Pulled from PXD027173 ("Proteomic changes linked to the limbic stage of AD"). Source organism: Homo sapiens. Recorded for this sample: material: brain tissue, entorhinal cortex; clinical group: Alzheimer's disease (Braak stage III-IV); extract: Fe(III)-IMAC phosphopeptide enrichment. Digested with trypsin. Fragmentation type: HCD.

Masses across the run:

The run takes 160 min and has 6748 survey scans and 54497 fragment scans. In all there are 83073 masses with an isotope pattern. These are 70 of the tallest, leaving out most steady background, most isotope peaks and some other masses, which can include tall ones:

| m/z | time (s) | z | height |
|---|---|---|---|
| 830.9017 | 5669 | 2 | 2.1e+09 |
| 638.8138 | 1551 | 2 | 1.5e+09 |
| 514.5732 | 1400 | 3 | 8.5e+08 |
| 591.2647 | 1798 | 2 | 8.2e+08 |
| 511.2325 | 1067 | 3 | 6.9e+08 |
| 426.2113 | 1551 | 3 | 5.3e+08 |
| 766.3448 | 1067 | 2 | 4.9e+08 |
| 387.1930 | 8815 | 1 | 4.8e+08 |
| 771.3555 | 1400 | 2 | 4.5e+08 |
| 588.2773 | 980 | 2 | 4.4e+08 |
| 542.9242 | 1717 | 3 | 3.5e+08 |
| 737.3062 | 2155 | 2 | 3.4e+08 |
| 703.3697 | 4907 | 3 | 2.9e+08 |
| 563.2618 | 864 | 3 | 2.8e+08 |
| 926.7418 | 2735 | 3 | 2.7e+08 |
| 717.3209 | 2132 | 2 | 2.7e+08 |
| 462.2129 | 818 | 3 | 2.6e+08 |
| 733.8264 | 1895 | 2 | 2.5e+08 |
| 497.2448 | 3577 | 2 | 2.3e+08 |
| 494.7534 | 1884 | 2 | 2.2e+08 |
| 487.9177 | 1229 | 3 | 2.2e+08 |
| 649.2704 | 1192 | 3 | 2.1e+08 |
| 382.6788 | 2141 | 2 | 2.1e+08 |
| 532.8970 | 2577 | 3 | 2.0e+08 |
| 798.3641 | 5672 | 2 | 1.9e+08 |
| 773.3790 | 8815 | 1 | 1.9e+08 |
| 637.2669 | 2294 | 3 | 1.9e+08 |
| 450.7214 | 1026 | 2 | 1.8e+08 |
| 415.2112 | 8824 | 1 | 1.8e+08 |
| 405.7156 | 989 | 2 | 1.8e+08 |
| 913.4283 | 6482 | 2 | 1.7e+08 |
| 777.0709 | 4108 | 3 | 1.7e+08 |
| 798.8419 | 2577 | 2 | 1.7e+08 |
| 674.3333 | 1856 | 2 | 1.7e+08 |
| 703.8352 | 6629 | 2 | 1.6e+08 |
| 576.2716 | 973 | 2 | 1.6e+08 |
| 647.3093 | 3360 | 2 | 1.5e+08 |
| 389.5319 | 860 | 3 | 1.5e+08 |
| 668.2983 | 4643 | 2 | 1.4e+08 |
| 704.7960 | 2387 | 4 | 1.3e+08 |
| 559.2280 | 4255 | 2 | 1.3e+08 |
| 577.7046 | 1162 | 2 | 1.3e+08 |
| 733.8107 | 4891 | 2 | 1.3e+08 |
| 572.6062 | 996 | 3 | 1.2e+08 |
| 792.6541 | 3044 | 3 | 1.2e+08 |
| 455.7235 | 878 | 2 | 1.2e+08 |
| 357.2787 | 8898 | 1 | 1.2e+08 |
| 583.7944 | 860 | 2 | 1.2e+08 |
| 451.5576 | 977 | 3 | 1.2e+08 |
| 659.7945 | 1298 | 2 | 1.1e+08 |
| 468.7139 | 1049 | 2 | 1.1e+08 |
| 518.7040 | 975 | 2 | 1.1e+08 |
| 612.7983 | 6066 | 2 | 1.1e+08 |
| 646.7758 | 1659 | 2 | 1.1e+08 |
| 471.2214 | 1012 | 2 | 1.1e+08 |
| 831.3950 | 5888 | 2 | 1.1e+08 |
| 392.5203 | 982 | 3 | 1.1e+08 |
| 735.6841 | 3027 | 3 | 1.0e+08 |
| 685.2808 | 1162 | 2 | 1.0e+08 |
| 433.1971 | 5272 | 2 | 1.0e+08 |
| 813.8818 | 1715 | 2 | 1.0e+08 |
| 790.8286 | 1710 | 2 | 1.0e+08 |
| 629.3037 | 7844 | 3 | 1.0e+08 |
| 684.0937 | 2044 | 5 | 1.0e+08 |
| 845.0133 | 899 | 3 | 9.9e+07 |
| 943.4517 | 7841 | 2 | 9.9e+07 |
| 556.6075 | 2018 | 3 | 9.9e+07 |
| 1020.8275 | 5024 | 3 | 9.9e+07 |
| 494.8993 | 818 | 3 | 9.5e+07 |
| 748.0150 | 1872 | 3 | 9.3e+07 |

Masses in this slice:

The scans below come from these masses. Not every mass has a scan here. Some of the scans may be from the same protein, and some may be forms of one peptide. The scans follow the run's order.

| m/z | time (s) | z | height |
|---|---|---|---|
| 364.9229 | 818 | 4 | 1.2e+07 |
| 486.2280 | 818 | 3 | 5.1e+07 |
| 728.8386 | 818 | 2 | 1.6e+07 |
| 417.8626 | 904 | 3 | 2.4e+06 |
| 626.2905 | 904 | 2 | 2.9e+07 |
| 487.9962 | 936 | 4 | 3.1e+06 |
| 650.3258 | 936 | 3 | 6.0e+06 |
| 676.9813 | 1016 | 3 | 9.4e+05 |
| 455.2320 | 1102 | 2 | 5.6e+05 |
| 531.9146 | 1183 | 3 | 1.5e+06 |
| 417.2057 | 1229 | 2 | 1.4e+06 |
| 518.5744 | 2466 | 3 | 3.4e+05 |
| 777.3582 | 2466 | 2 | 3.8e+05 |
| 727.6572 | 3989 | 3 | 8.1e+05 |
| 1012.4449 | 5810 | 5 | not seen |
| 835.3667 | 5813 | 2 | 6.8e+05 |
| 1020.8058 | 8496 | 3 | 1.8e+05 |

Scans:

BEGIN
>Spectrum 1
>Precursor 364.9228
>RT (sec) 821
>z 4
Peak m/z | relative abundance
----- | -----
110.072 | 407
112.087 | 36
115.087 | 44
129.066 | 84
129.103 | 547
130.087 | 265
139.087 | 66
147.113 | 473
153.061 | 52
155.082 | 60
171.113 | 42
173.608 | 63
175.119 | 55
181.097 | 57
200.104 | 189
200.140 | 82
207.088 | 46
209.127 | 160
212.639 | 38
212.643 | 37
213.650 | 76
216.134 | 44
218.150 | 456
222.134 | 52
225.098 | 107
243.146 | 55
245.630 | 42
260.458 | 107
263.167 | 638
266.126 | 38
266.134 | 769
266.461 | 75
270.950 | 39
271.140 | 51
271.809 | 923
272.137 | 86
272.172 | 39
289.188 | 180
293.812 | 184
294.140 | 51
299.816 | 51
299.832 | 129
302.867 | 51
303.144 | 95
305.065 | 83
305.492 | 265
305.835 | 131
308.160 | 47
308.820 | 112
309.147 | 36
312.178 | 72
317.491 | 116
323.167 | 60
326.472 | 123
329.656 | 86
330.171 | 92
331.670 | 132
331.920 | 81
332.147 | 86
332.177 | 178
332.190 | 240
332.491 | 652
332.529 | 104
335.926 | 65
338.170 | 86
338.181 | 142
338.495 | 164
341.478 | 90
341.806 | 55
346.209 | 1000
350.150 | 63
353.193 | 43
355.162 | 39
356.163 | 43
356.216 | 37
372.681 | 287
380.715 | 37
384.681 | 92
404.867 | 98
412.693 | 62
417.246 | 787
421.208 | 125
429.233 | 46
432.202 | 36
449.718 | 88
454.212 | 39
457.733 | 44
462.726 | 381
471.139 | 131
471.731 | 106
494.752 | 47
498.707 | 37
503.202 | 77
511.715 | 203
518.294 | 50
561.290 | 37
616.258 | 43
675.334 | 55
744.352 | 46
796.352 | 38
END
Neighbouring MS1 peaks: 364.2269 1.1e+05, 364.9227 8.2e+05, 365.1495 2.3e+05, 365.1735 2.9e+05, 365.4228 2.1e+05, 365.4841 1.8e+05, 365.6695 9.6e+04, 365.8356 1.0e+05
Call: KSHHANS(ph)PTAGAAK
Confidence in the match: very strong, 99%
Other contenders: -
Source protein: Microtubule-associated protein RP/EB family member 2 (MAPRE2, Q15555)
Interpreted peaks:
m/z 147.113: y1
m/z 218.150: y2
m/z 289.188: y3
m/z 346.209: y4
m/z 173.608: y4^2+
m/z 417.246: y5
m/z 209.127: y5^2+
m/z 518.294: y6
m/z 216.134: b2
m/z 353.193: b3
m/z 245.630: b4^2+
m/z 561.290: b5
m/z 675.334: b6
m/z 338.170: b6^2+
m/z 129.103: y1-H2O
m/z 130.087: y1-NH3
m/z 200.140: y2-H2O
m/z 329.656: b6-NH3^2+
m/z 744.352: b7-H3PO4
m/z 372.681: b7-H3PO4^2+
m/z 421.208: b8-H3PO4^2+
m/z 471.731: b9-H3PO4^2+
m/z 511.715: b9-H2O^2+
m/z 200.104: internal-AGA
m/z 271.140: internal-AGAA
m/z 110.072: imm H

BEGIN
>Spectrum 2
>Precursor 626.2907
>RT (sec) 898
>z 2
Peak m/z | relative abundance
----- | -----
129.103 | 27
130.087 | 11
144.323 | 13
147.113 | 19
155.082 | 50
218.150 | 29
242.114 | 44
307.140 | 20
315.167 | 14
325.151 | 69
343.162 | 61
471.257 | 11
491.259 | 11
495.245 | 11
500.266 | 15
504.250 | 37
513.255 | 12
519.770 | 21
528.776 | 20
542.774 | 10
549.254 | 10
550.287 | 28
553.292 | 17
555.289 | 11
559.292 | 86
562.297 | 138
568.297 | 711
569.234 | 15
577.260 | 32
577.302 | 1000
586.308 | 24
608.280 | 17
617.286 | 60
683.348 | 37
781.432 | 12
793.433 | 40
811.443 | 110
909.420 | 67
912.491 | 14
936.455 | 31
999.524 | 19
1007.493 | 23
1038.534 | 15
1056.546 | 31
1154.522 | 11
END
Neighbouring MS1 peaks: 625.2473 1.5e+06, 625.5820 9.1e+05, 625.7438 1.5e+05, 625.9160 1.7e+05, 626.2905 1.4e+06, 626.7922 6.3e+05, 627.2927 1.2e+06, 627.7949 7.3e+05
Call: PGSTPSRPSS(ph)AK
Confidence in the match: weak, 50%
Other contenders: PGSTPSRPS(ph)SAK [weak, 50%]
The fragments leave the site open.
Source protein: Microtubule-associated protein RP/EB family member 2 (MAPRE2, Q15555)
Interpreted peaks (top candidate):
m/z 147.113: y1
m/z 218.150: y2
m/z 569.234: y5
m/z 909.420: y8
m/z 549.254: y10^2+
m/z 1154.522: y11
m/z 155.082: b2
m/z 242.114: b3
m/z 343.162: b4
m/z 683.348: b7
m/z 129.103: y1-H2O
m/z 130.087: y1-NH3
m/z 471.257: y5-H3PO4
m/z 811.443: y8-H3PO4
m/z 912.491: y9-H3PO4
m/z 999.524: y10-H3PO4
m/z 500.266: y10-H3PO4^2+
m/z 1056.546: y11-H3PO4
m/z 528.776: y11-H3PO4^2+
m/z 325.151: b4-H2O
m/z 936.455: b10-H3PO4
m/z 1007.493: b11-H3PO4
m/z 504.250: b11-H3PO4^2+
m/z 315.167: a4
m/z 577.302: p-H3PO4^2+
m/z 617.286: p-H2O^2+

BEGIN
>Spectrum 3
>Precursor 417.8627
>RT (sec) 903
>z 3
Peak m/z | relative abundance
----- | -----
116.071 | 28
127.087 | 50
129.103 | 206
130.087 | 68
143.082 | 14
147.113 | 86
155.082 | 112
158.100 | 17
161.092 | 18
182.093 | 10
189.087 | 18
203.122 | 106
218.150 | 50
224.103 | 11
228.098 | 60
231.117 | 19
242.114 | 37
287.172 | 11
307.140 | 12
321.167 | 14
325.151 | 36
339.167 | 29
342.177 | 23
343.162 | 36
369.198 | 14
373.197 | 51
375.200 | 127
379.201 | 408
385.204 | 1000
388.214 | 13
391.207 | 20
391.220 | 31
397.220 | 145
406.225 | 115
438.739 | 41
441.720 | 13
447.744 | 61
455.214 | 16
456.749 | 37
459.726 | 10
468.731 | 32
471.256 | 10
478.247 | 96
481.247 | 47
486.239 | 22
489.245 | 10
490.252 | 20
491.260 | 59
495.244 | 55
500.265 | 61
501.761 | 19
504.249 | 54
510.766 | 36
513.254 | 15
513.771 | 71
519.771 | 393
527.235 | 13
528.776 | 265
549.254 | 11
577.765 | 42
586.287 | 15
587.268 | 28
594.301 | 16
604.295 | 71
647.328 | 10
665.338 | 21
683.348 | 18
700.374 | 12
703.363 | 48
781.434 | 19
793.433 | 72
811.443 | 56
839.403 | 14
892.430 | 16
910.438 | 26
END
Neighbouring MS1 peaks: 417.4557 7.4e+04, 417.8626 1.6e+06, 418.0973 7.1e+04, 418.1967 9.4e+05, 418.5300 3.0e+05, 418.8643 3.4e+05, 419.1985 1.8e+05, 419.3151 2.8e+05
Call: PGSTPSRPS(ph)SAK
Confidence in the match: weak, 55%
Other contenders: PGSTPSRPSS(ph)AK [weak, 45%]
The fragments leave the site open.
Source protein: Microtubule-associated protein RP/EB family member 2 (MAPRE2, Q15555)
Interpreted peaks (top candidate):
m/z 147.113: y1
m/z 218.150: y2
m/z 455.214: y8^2+
m/z 549.254: y10^2+
m/z 577.765: y11^2+
m/z 155.082: b2
m/z 242.114: b3
m/z 343.162: b4
m/z 683.348: b7
m/z 342.177: b7^2+
m/z 129.103: y1-H2O
m/z 130.087: y1-NH3
m/z 287.172: y3-H2O
m/z 471.256: y5-H3PO4
m/z 811.443: y8-H3PO4
m/z 406.225: y8-H3PO4^2+
m/z 456.749: y9-H3PO4^2+
m/z 500.265: y10-H3PO4^2+
m/z 528.776: y11-H3PO4^2+
m/z 224.103: b3-H2O
m/z 325.151: b4-H2O
m/z 665.338: b7-H2O
m/z 468.731: b10-H3PO4^2+
m/z 504.249: b11-H3PO4^2+
m/z 127.087: a2
m/z 385.204: p-H3PO4^3+
m/z 161.092: internal-ST-CO
m/z 189.087: internal-ST

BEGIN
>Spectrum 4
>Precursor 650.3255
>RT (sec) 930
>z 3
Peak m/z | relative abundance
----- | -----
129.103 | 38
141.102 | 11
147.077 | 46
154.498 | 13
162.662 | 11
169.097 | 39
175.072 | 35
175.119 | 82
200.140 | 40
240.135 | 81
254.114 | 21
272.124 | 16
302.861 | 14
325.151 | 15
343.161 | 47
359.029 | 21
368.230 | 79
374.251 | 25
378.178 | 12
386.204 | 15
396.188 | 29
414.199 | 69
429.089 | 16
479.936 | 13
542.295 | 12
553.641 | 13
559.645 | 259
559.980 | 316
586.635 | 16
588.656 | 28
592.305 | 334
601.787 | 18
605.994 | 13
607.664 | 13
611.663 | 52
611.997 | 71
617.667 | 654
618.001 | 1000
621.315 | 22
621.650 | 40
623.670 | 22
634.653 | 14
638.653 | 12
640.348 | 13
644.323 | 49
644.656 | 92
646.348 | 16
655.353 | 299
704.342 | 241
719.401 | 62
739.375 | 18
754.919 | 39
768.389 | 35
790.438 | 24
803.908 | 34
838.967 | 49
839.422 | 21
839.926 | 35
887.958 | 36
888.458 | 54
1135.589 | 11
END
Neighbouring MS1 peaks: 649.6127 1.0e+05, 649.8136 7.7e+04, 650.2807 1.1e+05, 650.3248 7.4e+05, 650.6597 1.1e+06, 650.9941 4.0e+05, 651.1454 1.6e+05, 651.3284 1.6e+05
Call: SSPAAKPGSTPSRPSS(ph)AKR
Confidence in the match: very weak, 25%
Other contenders: SSPAAKPGST(ph)PSRPSSAKR [very weak, 20%]; SSPAAKPGSTPSRPS(ph)SAKR [very weak, 15%]; SSPAAKPGSTPS(ph)RPSSAKR [very weak, 15%]
The fragments leave the site open.
Source protein: Microtubule-associated protein RP/EB family member 2 (MAPRE2, Q15555), if the peptide is right
Interpreted peaks (top candidate):
m/z 175.119: y1
m/z 374.251: y3
m/z 704.342: y13^2+
m/z 768.389: y14^2+
m/z 803.908: y15^2+
m/z 839.422: y16^2+
m/z 887.958: y17^2+
m/z 592.305: y17^3+
m/z 621.315: y18^3+
m/z 175.072: b2
m/z 272.124: b3
m/z 343.161: b4
m/z 414.199: b5
m/z 542.295: b6
m/z 655.353: y13-H3PO4^2+
m/z 719.401: y14-H3PO4^2+
m/z 754.919: y15-H3PO4^2+
m/z 790.438: y16-H3PO4^2+
m/z 838.967: y17-H3PO4^2+
m/z 254.114: b3-H2O
m/z 325.151: b4-H2O
m/z 396.188: b5-H2O
m/z 739.375: b16-H3PO4^2+
m/z 147.077: a2
m/z 386.204: a5
m/z 617.667: p-H3PO4^3+
m/z 644.323: p-H2O^3+
m/z 644.656: p-NH3^3+
m/z 141.102: internal-PA-CO
m/z 169.097: internal-PA
m/z 200.140: internal-AK
m/z 240.135: internal-PAA
m/z 368.230: internal-PAAK
m/z 618.001: p-H3PO4^3+ iso1
m/z 621.650: y18^3+ iso1
m/z 839.926: y16^2+ iso1
m/z 888.458: y17^2+ iso1

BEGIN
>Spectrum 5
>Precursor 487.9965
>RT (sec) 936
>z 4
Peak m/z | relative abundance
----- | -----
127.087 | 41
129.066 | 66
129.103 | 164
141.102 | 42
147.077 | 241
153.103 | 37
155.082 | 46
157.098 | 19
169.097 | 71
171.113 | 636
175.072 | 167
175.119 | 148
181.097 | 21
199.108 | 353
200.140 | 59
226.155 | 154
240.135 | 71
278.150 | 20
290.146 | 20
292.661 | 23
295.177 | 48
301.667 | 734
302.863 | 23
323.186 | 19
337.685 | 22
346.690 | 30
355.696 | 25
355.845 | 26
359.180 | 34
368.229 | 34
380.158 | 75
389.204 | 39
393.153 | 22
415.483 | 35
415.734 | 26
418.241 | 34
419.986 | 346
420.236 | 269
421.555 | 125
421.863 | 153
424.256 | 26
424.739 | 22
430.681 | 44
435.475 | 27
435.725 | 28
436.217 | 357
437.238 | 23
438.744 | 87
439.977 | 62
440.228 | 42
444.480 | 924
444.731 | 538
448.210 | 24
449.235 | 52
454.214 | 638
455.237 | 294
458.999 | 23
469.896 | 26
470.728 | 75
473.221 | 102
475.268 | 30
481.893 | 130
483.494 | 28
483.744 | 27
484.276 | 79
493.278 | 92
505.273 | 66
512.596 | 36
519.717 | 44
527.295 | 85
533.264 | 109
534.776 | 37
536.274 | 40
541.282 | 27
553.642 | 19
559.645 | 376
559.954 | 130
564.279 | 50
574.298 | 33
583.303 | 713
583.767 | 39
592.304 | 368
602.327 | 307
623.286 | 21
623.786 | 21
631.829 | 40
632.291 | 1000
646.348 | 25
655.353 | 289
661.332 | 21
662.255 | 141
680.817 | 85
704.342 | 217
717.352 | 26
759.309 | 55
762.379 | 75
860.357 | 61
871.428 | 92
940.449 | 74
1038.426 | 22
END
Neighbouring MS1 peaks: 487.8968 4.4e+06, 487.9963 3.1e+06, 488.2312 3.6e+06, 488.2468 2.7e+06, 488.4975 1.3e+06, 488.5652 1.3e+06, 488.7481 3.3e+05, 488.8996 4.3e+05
Call: SSPAAKPGSTPS(ph)RPSSAKR
Confidence in the match: weak, 45%
Other contenders: SSPAAKPGST(ph)PSRPSSAKR [very weak, 10%]; SSPAAKPGS(ph)TPSRPSSAKR [very weak, 10%]; SSPAAKPGSTPSRPSS(ph)AKR [very weak, 10%]
The fragments leave the site open.
Source protein: Microtubule-associated protein RP/EB family member 2 (MAPRE2, Q15555), if the peptide is right
Interpreted peaks (top candidate):
m/z 175.119: y1
m/z 323.186: y6^2+
m/z 533.264: y9^2+
m/z 355.845: y9^3+
m/z 704.342: y13^2+
m/z 469.896: y13^3+
m/z 512.596: y14^3+
m/z 536.274: y15^3+
m/z 559.954: y16^3+
m/z 592.304: y17^3+
m/z 444.480: y17^4+
m/z 175.072: b2
m/z 484.276: y9-H3PO4^2+
m/z 655.353: y13-H3PO4^2+
m/z 147.077: a2
m/z 483.494: p-H2O^4+
m/z 483.744: p-NH3^4+
m/z 444.731: y17^4+ iso1

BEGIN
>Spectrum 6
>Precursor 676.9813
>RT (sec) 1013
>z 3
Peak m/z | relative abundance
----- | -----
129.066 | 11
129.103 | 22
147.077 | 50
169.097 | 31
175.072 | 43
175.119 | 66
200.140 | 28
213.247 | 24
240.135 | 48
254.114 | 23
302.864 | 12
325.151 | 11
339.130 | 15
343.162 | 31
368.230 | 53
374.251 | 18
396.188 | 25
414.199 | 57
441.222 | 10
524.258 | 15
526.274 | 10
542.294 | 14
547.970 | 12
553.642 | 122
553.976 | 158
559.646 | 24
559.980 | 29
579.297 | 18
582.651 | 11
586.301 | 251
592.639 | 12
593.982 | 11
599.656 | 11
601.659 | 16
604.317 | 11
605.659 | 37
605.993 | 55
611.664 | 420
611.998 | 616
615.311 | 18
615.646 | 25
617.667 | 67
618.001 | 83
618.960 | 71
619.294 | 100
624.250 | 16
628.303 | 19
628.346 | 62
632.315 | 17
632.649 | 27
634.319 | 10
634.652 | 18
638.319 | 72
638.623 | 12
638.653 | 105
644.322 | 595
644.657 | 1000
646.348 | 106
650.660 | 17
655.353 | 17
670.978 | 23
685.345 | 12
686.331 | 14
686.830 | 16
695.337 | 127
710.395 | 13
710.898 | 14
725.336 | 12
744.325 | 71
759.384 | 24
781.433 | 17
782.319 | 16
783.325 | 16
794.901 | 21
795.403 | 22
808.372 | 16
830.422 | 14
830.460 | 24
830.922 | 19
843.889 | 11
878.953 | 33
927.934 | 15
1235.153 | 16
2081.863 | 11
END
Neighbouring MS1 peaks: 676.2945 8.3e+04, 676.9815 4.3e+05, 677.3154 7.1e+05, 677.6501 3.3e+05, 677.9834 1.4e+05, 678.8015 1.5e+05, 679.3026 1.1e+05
Call: SSPAAKPGSTPS(ph)RPSS(ph)AKR
Confidence in the match: weak, 45%
Other contenders: SSPAAKPGSTPS(ph)RPS(ph)SAKR [very weak, 35%]; SSPAAKPGST(ph)PSRPSS(ph)AKR [very weak, 5%]
The fragments leave the site open.
Source protein: Microtubule-associated protein RP/EB family member 2 (MAPRE2, Q15555)
Interpreted peaks (top candidate):
m/z 175.119: y1
m/z 374.251: y3
m/z 725.336: y6
m/z 441.222: y7^2+
m/z 744.325: y13^2+
m/z 808.372: y14^2+
m/z 843.889: y15^2+
m/z 927.934: y17^2+
m/z 618.960: y17^3+
m/z 175.072: b2
m/z 343.162: b4
m/z 414.199: b5
m/z 542.294: b6
m/z 524.258: y9-H3PO4^2+
m/z 695.337: y13-H3PO4^2+
m/z 759.384: y14-H3PO4^2+
m/z 794.901: y15-H3PO4^2+
m/z 830.422: y16-H3PO4^2+
m/z 878.953: y17-H3PO4^2+
m/z 254.114: b3-H2O
m/z 325.151: b4-H2O
m/z 396.188: b5-H2O
m/z 147.077: a2
m/z 644.322: p-H3PO4^3+
m/z 670.978: p-H2O^3+
m/z 240.135: internal-PAA
m/z 368.230: internal-PAAK
m/z 619.294: y17^3+ iso1
m/z 644.657: p-H3PO4^3+ iso1
m/z 795.403: y15-H3PO4^2+ iso1
m/z 830.922: y16-H3PO4^2+ iso1

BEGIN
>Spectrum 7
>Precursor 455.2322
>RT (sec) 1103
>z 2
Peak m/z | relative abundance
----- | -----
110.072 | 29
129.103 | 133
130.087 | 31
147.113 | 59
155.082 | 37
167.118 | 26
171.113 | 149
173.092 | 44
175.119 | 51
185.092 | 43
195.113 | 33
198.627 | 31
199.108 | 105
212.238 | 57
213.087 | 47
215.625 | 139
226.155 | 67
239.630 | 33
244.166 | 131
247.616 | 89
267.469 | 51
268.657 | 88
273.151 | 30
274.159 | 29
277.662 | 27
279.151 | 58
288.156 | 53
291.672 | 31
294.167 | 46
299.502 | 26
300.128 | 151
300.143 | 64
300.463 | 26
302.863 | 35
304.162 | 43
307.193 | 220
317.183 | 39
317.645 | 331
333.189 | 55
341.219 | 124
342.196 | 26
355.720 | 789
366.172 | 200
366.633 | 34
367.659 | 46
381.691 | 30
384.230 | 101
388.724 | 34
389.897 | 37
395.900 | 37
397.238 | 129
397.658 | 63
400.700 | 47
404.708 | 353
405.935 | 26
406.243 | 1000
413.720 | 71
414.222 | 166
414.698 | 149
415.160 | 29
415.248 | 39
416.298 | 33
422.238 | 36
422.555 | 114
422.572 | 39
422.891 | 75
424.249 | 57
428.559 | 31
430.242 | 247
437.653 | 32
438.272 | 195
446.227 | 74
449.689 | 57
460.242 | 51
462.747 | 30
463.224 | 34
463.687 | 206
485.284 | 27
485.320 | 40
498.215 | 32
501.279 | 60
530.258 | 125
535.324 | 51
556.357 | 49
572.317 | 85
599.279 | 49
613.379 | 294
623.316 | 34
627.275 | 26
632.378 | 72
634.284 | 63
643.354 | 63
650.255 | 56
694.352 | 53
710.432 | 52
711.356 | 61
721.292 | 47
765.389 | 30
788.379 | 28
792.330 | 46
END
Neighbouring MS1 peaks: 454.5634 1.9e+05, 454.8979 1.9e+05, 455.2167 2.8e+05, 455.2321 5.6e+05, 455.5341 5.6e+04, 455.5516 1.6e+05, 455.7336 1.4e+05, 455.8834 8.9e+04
Call: TPGAS(ph)LRK
Confidence in the match: very strong, 99%
Other contenders: -
Source protein: Neurofibromin (NF1, P21359)
Interpreted peaks:
m/z 147.113: y1
m/z 416.298: y3
m/z 711.356: y6
m/z 404.708: y7^2+
m/z 199.108: b2
m/z 129.103: y1-H2O
m/z 130.087: y1-NH3
m/z 485.320: y4-H3PO4
m/z 556.357: y5-H3PO4
m/z 613.379: y6-H3PO4
m/z 307.193: y6-H3PO4^2+
m/z 710.432: y7-H3PO4
m/z 355.720: y7-H3PO4^2+
m/z 333.189: b7-H3PO4^2+
m/z 171.113: a2
m/z 406.243: p-H3PO4^2+
m/z 446.227: p-H2O^2+

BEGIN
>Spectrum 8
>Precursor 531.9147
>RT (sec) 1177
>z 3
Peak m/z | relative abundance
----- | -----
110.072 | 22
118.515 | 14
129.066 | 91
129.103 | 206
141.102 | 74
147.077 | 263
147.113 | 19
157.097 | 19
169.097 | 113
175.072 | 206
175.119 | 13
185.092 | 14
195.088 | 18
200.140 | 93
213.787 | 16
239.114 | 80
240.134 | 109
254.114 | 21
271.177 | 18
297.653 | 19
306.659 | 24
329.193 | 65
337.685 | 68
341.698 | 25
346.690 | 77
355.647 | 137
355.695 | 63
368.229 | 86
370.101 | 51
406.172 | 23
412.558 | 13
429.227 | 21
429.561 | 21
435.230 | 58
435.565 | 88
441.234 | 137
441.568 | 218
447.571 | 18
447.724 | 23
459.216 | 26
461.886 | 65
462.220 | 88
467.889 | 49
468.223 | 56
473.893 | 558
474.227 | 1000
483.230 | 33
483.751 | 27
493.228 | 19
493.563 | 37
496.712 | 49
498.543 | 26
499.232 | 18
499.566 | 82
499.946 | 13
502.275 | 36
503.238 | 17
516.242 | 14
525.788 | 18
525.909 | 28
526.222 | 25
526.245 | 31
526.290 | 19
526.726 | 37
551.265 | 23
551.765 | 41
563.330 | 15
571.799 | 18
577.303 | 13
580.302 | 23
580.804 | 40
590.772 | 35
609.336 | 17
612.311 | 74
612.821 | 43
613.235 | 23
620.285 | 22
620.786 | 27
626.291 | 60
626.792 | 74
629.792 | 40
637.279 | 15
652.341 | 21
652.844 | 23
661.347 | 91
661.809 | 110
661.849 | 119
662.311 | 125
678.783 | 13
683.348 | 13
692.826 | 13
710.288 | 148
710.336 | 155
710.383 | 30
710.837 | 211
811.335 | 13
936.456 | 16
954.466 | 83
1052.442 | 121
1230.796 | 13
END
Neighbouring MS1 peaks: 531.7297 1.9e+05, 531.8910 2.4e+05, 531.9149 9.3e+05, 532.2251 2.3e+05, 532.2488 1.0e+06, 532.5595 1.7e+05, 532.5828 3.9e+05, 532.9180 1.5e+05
Call: SSPAAKPGSTPSRPSS(ph)
Confidence in the match: weak, 60%
Other contenders: SSPAAKPGSTPS(ph)RPSS [very weak, 25%]; SSPAAKPGSTPSRPS(ph)S [very weak, 10%]
The fragments leave the site open.
Source protein: Microtubule-associated protein RP/EB family member 2 (MAPRE2, Q15555)
Interpreted peaks (top candidate):
m/z 370.101: y3
m/z 613.235: y5
m/z 710.288: y6
m/z 355.647: y6^2+
m/z 811.335: y7
m/z 406.172: y7^2+
m/z 1052.442: y10
m/z 526.726: y10^2+
m/z 590.772: y11^2+
m/z 626.291: y12^2+
m/z 661.809: y13^2+
m/z 710.336: y14^2+
m/z 473.893: y14^3+
m/z 175.072: b2
m/z 612.821: b13^2+
m/z 661.347: b14^2+
m/z 612.311: y6-H3PO4
m/z 306.659: y6-H3PO4^2+
m/z 954.466: y10-H3PO4
m/z 577.303: y12-H3PO4^2+
m/z 254.114: b3-H2O
m/z 652.341: b14-H2O^2+
m/z 147.077: a2
m/z 525.909: p-H2O^3+
m/z 240.134: internal-PAA
m/z 271.177: internal-AAK
m/z 368.229: internal-PAAK
m/z 526.245: p-H2O^3+ iso1
m/z 626.792: y12^2+ iso1
m/z 652.844: b14-H2O^2+ iso1
m/z 661.849: b14^2+ iso1
m/z 662.311: y13^2+ iso1
m/z 710.837: y14^2+ iso1

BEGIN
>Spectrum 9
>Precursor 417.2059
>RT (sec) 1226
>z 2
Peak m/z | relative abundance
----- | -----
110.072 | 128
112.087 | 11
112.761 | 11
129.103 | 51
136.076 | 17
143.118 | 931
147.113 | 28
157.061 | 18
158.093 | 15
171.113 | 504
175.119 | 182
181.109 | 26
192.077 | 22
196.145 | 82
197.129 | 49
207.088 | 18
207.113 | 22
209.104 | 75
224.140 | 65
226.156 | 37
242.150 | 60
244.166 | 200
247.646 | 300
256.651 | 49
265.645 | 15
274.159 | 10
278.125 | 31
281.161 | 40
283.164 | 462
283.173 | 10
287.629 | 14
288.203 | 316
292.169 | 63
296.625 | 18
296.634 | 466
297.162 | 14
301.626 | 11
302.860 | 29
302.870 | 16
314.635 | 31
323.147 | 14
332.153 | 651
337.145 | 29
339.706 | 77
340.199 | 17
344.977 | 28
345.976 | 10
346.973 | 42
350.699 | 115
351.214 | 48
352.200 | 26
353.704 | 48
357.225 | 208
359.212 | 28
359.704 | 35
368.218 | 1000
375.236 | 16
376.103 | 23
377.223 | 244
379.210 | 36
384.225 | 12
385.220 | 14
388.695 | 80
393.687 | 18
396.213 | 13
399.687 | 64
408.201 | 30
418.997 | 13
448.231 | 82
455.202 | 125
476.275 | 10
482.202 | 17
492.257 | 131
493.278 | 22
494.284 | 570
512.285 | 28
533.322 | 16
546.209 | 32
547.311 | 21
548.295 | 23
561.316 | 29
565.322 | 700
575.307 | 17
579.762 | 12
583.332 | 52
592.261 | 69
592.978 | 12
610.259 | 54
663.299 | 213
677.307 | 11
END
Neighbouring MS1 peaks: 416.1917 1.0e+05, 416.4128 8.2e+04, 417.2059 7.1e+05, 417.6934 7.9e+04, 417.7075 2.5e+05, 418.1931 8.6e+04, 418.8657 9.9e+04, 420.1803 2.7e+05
Call: GLAHS(ph)IR
Confidence in the match: very strong, 99%
Other contenders: -
Source protein: Glutathione S-transferase Mu 2 (GSTM2, P28161)
Interpreted peaks:
m/z 175.119: y1
m/z 288.203: y2
m/z 455.202: y3
m/z 592.261: y4
m/z 296.634: y4^2+
m/z 663.299: y5
m/z 332.153: y5^2+
m/z 388.695: y6^2+
m/z 171.113: b2
m/z 242.150: b3
m/z 379.210: b4
m/z 546.209: b5
m/z 158.093: y1-NH3
m/z 357.225: y3-H3PO4
m/z 494.284: y4-H3PO4
m/z 247.646: y4-H3PO4^2+
m/z 287.629: y4-H2O^2+
m/z 565.322: y5-H3PO4
m/z 283.164: y5-H3PO4^2+
m/z 323.147: y5-H2O^2+
m/z 339.706: y6-H3PO4^2+
m/z 224.140: b3-H2O
m/z 448.231: b5-H3PO4
m/z 561.316: b6-H3PO4
m/z 281.161: b6-H3PO4^2+
m/z 143.118: a2
m/z 351.214: a4
m/z 368.218: p-H3PO4^2+
m/z 408.201: p-H2O^2+
m/z 181.109: internal-AH-CO
m/z 209.104: internal-AH
m/z 376.103: internal-AHS(ph)
m/z 110.072: imm H
m/z 112.087: imm R-NH3

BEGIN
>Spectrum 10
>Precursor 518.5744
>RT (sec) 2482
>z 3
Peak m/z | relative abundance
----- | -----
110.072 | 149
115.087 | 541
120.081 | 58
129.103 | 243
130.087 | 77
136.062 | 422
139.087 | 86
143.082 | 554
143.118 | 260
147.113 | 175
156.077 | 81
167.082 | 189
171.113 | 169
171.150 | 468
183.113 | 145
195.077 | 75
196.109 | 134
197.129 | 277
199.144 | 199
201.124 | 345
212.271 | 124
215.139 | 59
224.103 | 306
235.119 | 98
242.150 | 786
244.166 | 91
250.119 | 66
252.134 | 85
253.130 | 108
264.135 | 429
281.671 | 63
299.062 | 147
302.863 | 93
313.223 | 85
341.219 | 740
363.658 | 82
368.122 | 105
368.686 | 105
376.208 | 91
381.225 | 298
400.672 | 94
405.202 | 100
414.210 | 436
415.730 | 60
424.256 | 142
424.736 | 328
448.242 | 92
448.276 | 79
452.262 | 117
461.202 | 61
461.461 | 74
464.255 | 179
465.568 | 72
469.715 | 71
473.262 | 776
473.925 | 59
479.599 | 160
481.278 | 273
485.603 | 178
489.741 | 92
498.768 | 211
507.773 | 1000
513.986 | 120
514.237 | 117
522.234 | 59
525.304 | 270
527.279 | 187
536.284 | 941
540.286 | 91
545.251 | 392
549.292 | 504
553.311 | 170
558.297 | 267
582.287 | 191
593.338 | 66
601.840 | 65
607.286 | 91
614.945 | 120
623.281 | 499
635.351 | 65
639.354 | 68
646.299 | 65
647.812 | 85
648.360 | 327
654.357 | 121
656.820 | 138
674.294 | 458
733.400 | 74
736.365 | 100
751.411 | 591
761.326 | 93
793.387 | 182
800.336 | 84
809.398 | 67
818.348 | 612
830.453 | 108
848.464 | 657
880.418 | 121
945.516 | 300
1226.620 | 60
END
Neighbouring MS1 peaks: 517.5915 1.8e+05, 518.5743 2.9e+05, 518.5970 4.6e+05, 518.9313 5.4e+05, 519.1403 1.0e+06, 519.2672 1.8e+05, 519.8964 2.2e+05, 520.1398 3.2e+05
Call: RQEMESGITT(ph)PPK
Confidence in the match: very strong, 98%
Other contenders: -
Source protein: Neurofibromin (NF1, P21359)
Interpreted peaks:
m/z 147.113: y1
m/z 244.166: y2
m/z 341.219: y3
m/z 171.113: y3^2+
m/z 522.234: y4
m/z 623.281: y5
m/z 736.365: y6
m/z 368.686: y6^2+
m/z 793.387: y7
m/z 880.418: y8
m/z 414.210: b3
m/z 545.251: b4
m/z 674.294: b5
m/z 761.326: b6
m/z 818.348: b7
m/z 129.103: y1-H2O
m/z 130.087: y1-NH3
m/z 424.256: y4-H3PO4
m/z 525.304: y5-H3PO4
m/z 800.336: b7-H2O
m/z 400.672: b7-H2O^2+
m/z 646.299: a5

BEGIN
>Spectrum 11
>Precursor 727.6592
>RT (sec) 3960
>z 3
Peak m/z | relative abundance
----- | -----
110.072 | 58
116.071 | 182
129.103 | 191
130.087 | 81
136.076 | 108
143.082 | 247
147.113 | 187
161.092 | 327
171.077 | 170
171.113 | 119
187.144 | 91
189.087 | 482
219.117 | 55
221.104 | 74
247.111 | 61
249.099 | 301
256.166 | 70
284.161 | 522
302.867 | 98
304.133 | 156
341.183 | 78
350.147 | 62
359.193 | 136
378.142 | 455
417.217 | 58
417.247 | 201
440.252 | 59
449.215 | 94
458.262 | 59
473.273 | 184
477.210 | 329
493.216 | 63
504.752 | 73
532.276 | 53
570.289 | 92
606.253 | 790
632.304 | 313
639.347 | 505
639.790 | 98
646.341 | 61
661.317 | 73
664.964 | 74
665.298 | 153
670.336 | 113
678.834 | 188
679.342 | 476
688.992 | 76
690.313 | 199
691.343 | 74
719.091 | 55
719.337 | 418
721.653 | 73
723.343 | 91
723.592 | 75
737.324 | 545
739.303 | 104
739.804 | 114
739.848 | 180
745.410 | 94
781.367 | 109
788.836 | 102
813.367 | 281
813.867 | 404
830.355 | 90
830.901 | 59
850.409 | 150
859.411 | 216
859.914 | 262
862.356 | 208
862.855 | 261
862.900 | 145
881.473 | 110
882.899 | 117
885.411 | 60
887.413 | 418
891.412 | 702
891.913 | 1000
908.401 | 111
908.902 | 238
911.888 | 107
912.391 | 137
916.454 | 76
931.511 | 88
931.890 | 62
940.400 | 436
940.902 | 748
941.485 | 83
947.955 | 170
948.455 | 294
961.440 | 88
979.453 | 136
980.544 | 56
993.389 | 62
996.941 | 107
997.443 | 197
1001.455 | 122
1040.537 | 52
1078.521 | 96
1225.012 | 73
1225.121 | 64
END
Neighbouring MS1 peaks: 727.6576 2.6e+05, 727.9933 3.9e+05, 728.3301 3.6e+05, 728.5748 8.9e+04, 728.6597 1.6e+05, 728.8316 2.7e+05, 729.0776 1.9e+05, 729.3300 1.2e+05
Call: STIGVM(ox)VTAS(ph)HNPEEDNGVK
Confidence in the match: strong, 85%
Other contenders: STIGVM(ox)VT(ph)ASHNPEEDNGVK [very weak, 15%]
The fragments leave the site open.
Source protein: Phosphoacetylglucosamine mutase (PGM3, O95394)
Interpreted peaks (top candidate):
m/z 147.113: y1
m/z 417.247: y4
m/z 532.276: y5
m/z 661.317: y6
m/z 887.413: y8
m/z 1001.455: y9
m/z 739.303: y13^2+
m/z 788.836: y14^2+
m/z 862.356: y15^2+
m/z 911.888: y16^2+
m/z 940.400: y17^2+
m/z 996.941: y18^2+
m/z 664.964: y18^3+
m/z 189.087: b2
m/z 359.193: b4
m/z 458.262: b5
m/z 129.103: y1-H2O
m/z 130.087: y1-NH3
m/z 639.790: y12-H3PO4^2+
m/z 690.313: y13-H3PO4^2+
m/z 739.848: y14-H3PO4^2+
m/z 813.367: y15-H3PO4^2+
m/z 830.355: y15-CH4SO^2+
m/z 862.900: y16-H3PO4^2+
m/z 891.412: y17-H3PO4^2+
m/z 908.401: y17-CH4SO^2+
m/z 931.890: y17-NH3^2+
m/z 947.955: y18-H3PO4^2+
m/z 171.077: b2-H2O
m/z 284.161: b3-H2O
m/z 341.183: b4-H2O
m/z 440.252: b5-H2O
m/z 979.453: b10-CH4SO
m/z 161.092: a2
m/z 721.653: p-H2O^3+
m/z 304.133: internal-GVM(ox)
m/z 417.217: internal-IGVM(ox)
m/z 110.072: imm H
m/z 665.298: y18^3+ iso1
m/z 739.804: y13^2+ iso1
m/z 813.867: y15-H3PO4^2+ iso1
m/z 862.855: y15^2+ iso1
m/z 891.913: y17-H3PO4^2+ iso1
m/z 908.902: y17-CH4SO^2+ iso1
m/z 912.391: y16^2+ iso1
m/z 940.902: y17^2+ iso1
m/z 948.455: y18-H3PO4^2+ iso1
m/z 997.443: y18^2+ iso1

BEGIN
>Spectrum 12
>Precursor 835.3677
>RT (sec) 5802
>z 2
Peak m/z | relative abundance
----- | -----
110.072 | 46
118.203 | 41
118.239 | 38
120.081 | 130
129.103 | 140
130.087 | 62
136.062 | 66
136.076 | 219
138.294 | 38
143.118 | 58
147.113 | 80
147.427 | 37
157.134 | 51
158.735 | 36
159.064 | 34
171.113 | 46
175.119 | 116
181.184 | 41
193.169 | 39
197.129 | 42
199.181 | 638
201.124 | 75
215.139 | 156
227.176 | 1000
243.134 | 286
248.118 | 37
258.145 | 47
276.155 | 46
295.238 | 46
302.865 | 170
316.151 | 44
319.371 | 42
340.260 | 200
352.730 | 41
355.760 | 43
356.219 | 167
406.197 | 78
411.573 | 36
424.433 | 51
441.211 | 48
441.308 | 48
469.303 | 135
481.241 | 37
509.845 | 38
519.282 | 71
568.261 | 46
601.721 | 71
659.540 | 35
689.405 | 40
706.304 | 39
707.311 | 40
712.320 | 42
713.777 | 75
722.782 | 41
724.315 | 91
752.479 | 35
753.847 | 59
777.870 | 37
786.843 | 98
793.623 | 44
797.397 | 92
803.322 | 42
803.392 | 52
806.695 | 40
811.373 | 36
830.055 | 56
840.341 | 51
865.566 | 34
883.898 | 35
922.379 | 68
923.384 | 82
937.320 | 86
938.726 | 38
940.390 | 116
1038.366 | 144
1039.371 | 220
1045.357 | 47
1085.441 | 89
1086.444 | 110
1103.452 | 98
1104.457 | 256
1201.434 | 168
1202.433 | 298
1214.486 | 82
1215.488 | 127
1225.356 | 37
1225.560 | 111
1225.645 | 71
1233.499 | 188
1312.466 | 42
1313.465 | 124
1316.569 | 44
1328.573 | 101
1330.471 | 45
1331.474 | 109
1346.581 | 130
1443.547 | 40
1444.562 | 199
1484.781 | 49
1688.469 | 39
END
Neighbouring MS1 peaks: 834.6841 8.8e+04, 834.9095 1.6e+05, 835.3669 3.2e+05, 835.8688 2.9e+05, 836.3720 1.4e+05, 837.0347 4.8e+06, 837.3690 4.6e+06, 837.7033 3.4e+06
Call: LLLEYTDSS(ph)YEEK
Confidence in the match: weak, 50%
Other contenders: LLLEYTDS(ph)SYEEK [weak, 45%]
The fragments leave the site open.
Source protein: Glutathione S-transferase Mu 2 (GSTM2, P28161) (or a close relative)
Interpreted peaks (top candidate):
m/z 147.113: y1
m/z 276.155: y2
m/z 568.261: y4
m/z 937.320: y7
m/z 1038.366: y8
m/z 1201.434: y9
m/z 1330.471: y10
m/z 1443.547: y11
m/z 227.176: b2
m/z 340.260: b3
m/z 469.303: b4
m/z 129.103: y1-H2O
m/z 130.087: y1-NH3
m/z 258.145: y2-H2O
m/z 724.315: y6-H3PO4
m/z 940.390: y8-H3PO4
m/z 1103.452: y9-H3PO4
m/z 1312.466: y10-H2O
m/z 199.181: a2
m/z 441.308: a4
m/z 356.219: internal-LLE
m/z 406.197: internal-LEY
m/z 519.282: internal-LLEY
m/z 136.076: imm Y

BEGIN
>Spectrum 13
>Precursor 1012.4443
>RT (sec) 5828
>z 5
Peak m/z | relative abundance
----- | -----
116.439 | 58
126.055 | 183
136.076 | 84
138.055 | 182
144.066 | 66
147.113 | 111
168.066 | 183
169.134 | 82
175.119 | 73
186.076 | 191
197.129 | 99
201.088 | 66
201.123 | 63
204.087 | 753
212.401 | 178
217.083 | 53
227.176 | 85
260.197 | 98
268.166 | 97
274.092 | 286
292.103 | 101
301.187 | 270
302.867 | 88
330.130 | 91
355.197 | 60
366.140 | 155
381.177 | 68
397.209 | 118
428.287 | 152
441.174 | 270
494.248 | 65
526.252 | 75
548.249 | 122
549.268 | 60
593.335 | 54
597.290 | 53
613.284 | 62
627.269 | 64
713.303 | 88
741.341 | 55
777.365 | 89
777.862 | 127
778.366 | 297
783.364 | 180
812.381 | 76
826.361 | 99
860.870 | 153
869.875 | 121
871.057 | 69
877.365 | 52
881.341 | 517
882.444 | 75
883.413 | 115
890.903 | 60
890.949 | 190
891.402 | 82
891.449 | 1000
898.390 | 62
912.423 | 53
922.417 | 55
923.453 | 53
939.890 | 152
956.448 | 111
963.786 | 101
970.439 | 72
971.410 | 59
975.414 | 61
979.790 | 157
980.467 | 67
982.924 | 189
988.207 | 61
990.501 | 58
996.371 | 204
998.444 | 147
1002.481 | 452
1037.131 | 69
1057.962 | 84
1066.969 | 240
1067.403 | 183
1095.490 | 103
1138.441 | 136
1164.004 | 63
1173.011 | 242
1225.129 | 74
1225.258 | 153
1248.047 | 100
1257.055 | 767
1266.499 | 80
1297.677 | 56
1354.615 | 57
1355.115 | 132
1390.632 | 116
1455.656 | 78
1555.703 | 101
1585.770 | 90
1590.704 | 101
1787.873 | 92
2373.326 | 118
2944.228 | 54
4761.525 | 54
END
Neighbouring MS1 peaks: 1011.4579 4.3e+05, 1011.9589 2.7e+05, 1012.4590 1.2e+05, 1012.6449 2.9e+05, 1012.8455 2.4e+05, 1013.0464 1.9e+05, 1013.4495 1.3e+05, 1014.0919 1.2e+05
Call: unknown

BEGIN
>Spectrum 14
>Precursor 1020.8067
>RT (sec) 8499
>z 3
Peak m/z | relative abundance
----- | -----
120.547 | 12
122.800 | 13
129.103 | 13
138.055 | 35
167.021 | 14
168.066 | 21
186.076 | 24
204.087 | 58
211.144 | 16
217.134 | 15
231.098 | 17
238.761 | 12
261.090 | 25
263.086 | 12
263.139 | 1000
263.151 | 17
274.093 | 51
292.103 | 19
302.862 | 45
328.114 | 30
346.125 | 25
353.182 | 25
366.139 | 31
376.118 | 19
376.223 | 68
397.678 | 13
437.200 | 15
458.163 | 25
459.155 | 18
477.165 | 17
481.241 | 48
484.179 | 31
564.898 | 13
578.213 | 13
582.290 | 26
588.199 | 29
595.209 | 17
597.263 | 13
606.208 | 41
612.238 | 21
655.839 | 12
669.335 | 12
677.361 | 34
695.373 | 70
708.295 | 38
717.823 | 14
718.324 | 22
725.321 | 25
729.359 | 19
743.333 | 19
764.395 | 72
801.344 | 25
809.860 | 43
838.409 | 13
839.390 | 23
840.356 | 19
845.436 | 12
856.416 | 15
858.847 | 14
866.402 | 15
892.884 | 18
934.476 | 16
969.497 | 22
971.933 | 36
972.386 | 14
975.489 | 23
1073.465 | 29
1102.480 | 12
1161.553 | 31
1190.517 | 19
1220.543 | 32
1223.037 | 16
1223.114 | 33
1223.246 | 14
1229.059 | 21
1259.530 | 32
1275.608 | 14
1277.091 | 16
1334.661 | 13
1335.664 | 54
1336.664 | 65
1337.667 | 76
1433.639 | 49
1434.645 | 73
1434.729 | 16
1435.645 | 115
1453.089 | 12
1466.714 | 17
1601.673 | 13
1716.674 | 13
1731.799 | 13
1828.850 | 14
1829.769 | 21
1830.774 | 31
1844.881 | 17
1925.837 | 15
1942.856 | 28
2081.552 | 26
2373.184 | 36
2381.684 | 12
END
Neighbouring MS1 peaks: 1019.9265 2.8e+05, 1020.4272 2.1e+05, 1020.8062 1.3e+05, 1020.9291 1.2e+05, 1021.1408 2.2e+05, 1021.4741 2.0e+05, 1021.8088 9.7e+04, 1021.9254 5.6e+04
Call: PGPTQTLS(ph)PNGENNNDIIQDNNGTIIPF
Confidence in the match: very strong, 99%
Other contenders: -
Source protein: Microtubule-associated protein RP/EB family member 2 (MAPRE2, Q15555)
Interpreted peaks:
m/z 263.139: y2
m/z 376.223: y3
m/z 353.182: b4
m/z 481.241: b5
m/z 582.290: b6
m/z 695.373: b7
m/z 1073.465: b10
m/z 1259.530: b12
m/z 1601.673: b15
m/z 1716.674: b16
m/z 1829.769: b17
m/z 1942.856: b18
m/z 677.361: b7-H2O
m/z 764.395: b8-H3PO4
m/z 975.489: b10-H3PO4
m/z 1161.553: b12-H3PO4
m/z 1275.608: b13-H3PO4
m/z 1731.799: b17-H3PO4
m/z 1844.881: b18-H3PO4
m/z 1925.837: b18-NH3
m/z 211.144: internal-IP
m/z 458.163: internal-NNND
m/z 708.295: internal-PTQTLS(ph)
m/z 1830.774: b17 iso1

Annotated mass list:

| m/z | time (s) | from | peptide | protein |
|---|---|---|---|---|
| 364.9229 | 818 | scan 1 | KSHHANS(ph)PTAGAAK | MAPRE2 |
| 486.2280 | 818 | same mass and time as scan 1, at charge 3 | KSHHANS(ph)PTAGAAK | MAPRE2 |
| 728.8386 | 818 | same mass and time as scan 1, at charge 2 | KSHHANS(ph)PTAGAAK | MAPRE2 |
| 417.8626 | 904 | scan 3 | PGSTPSRPS(ph)SAK (site uncertain) | MAPRE2 |
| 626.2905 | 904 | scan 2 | PGSTPSRPSS(ph)AK (site uncertain) | MAPRE2 |
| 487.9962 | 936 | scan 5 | SSPAAKPGSTPS(ph)RPSSAKR (only a guess) | MAPRE2, if the peptide is right |
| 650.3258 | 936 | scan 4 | SSPAAKPGSTPSRPSS(ph)AKR (only a guess) | MAPRE2, if the peptide is right |
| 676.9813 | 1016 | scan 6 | SSPAAKPGSTPS(ph)RPSS(ph)AKR (site uncertain) | MAPRE2 |
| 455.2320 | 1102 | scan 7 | TPGAS(ph)LRK | NF1 |
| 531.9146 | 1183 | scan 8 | SSPAAKPGSTPSRPSS(ph) (site uncertain) | MAPRE2 |
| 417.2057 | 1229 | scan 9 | GLAHS(ph)IR | GSTM2 |
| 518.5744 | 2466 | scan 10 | RQEMESGITT(ph)PPK | NF1 |
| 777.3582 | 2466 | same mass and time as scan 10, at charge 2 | RQEMESGITT(ph)PPK | NF1 |
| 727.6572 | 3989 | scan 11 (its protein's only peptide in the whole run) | STIGVM(ox)VTAS(ph)HNPEEDNGVK (site uncertain) | PGM3 (rests on one peptide) |
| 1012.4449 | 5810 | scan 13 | not assigned | - |
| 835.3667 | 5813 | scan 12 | LLLEYTDSS(ph)YEEK (site uncertain) | GSTM2 (or a close relative) |
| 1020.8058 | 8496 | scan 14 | PGPTQTLS(ph)PNGENNNDIIQDNNGTIIPF | MAPRE2 |

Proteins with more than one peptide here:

- Scans 1, 2, 3, 6, 8 and 14: 5 peptides of Microtubule-associated protein RP/EB family member 2 (MAPRE2, Q15555). These scans cover residues 2-29 and 194-226 of its 327 residues. Scans 4 and 5 may belong here too.
- Scans 7 and 10: 2 peptides of Neurofibromin (NF1, P21359). These scans cover residues 653-660 and 2556-2568 of its 2839 residues.
- Scans 9 and 12: 2 peptides of Glutathione S-transferase Mu 2 (GSTM2, P28161). These scans cover residues 12-31 of its 218 residues. 1 of the peptides could also come from a close relative.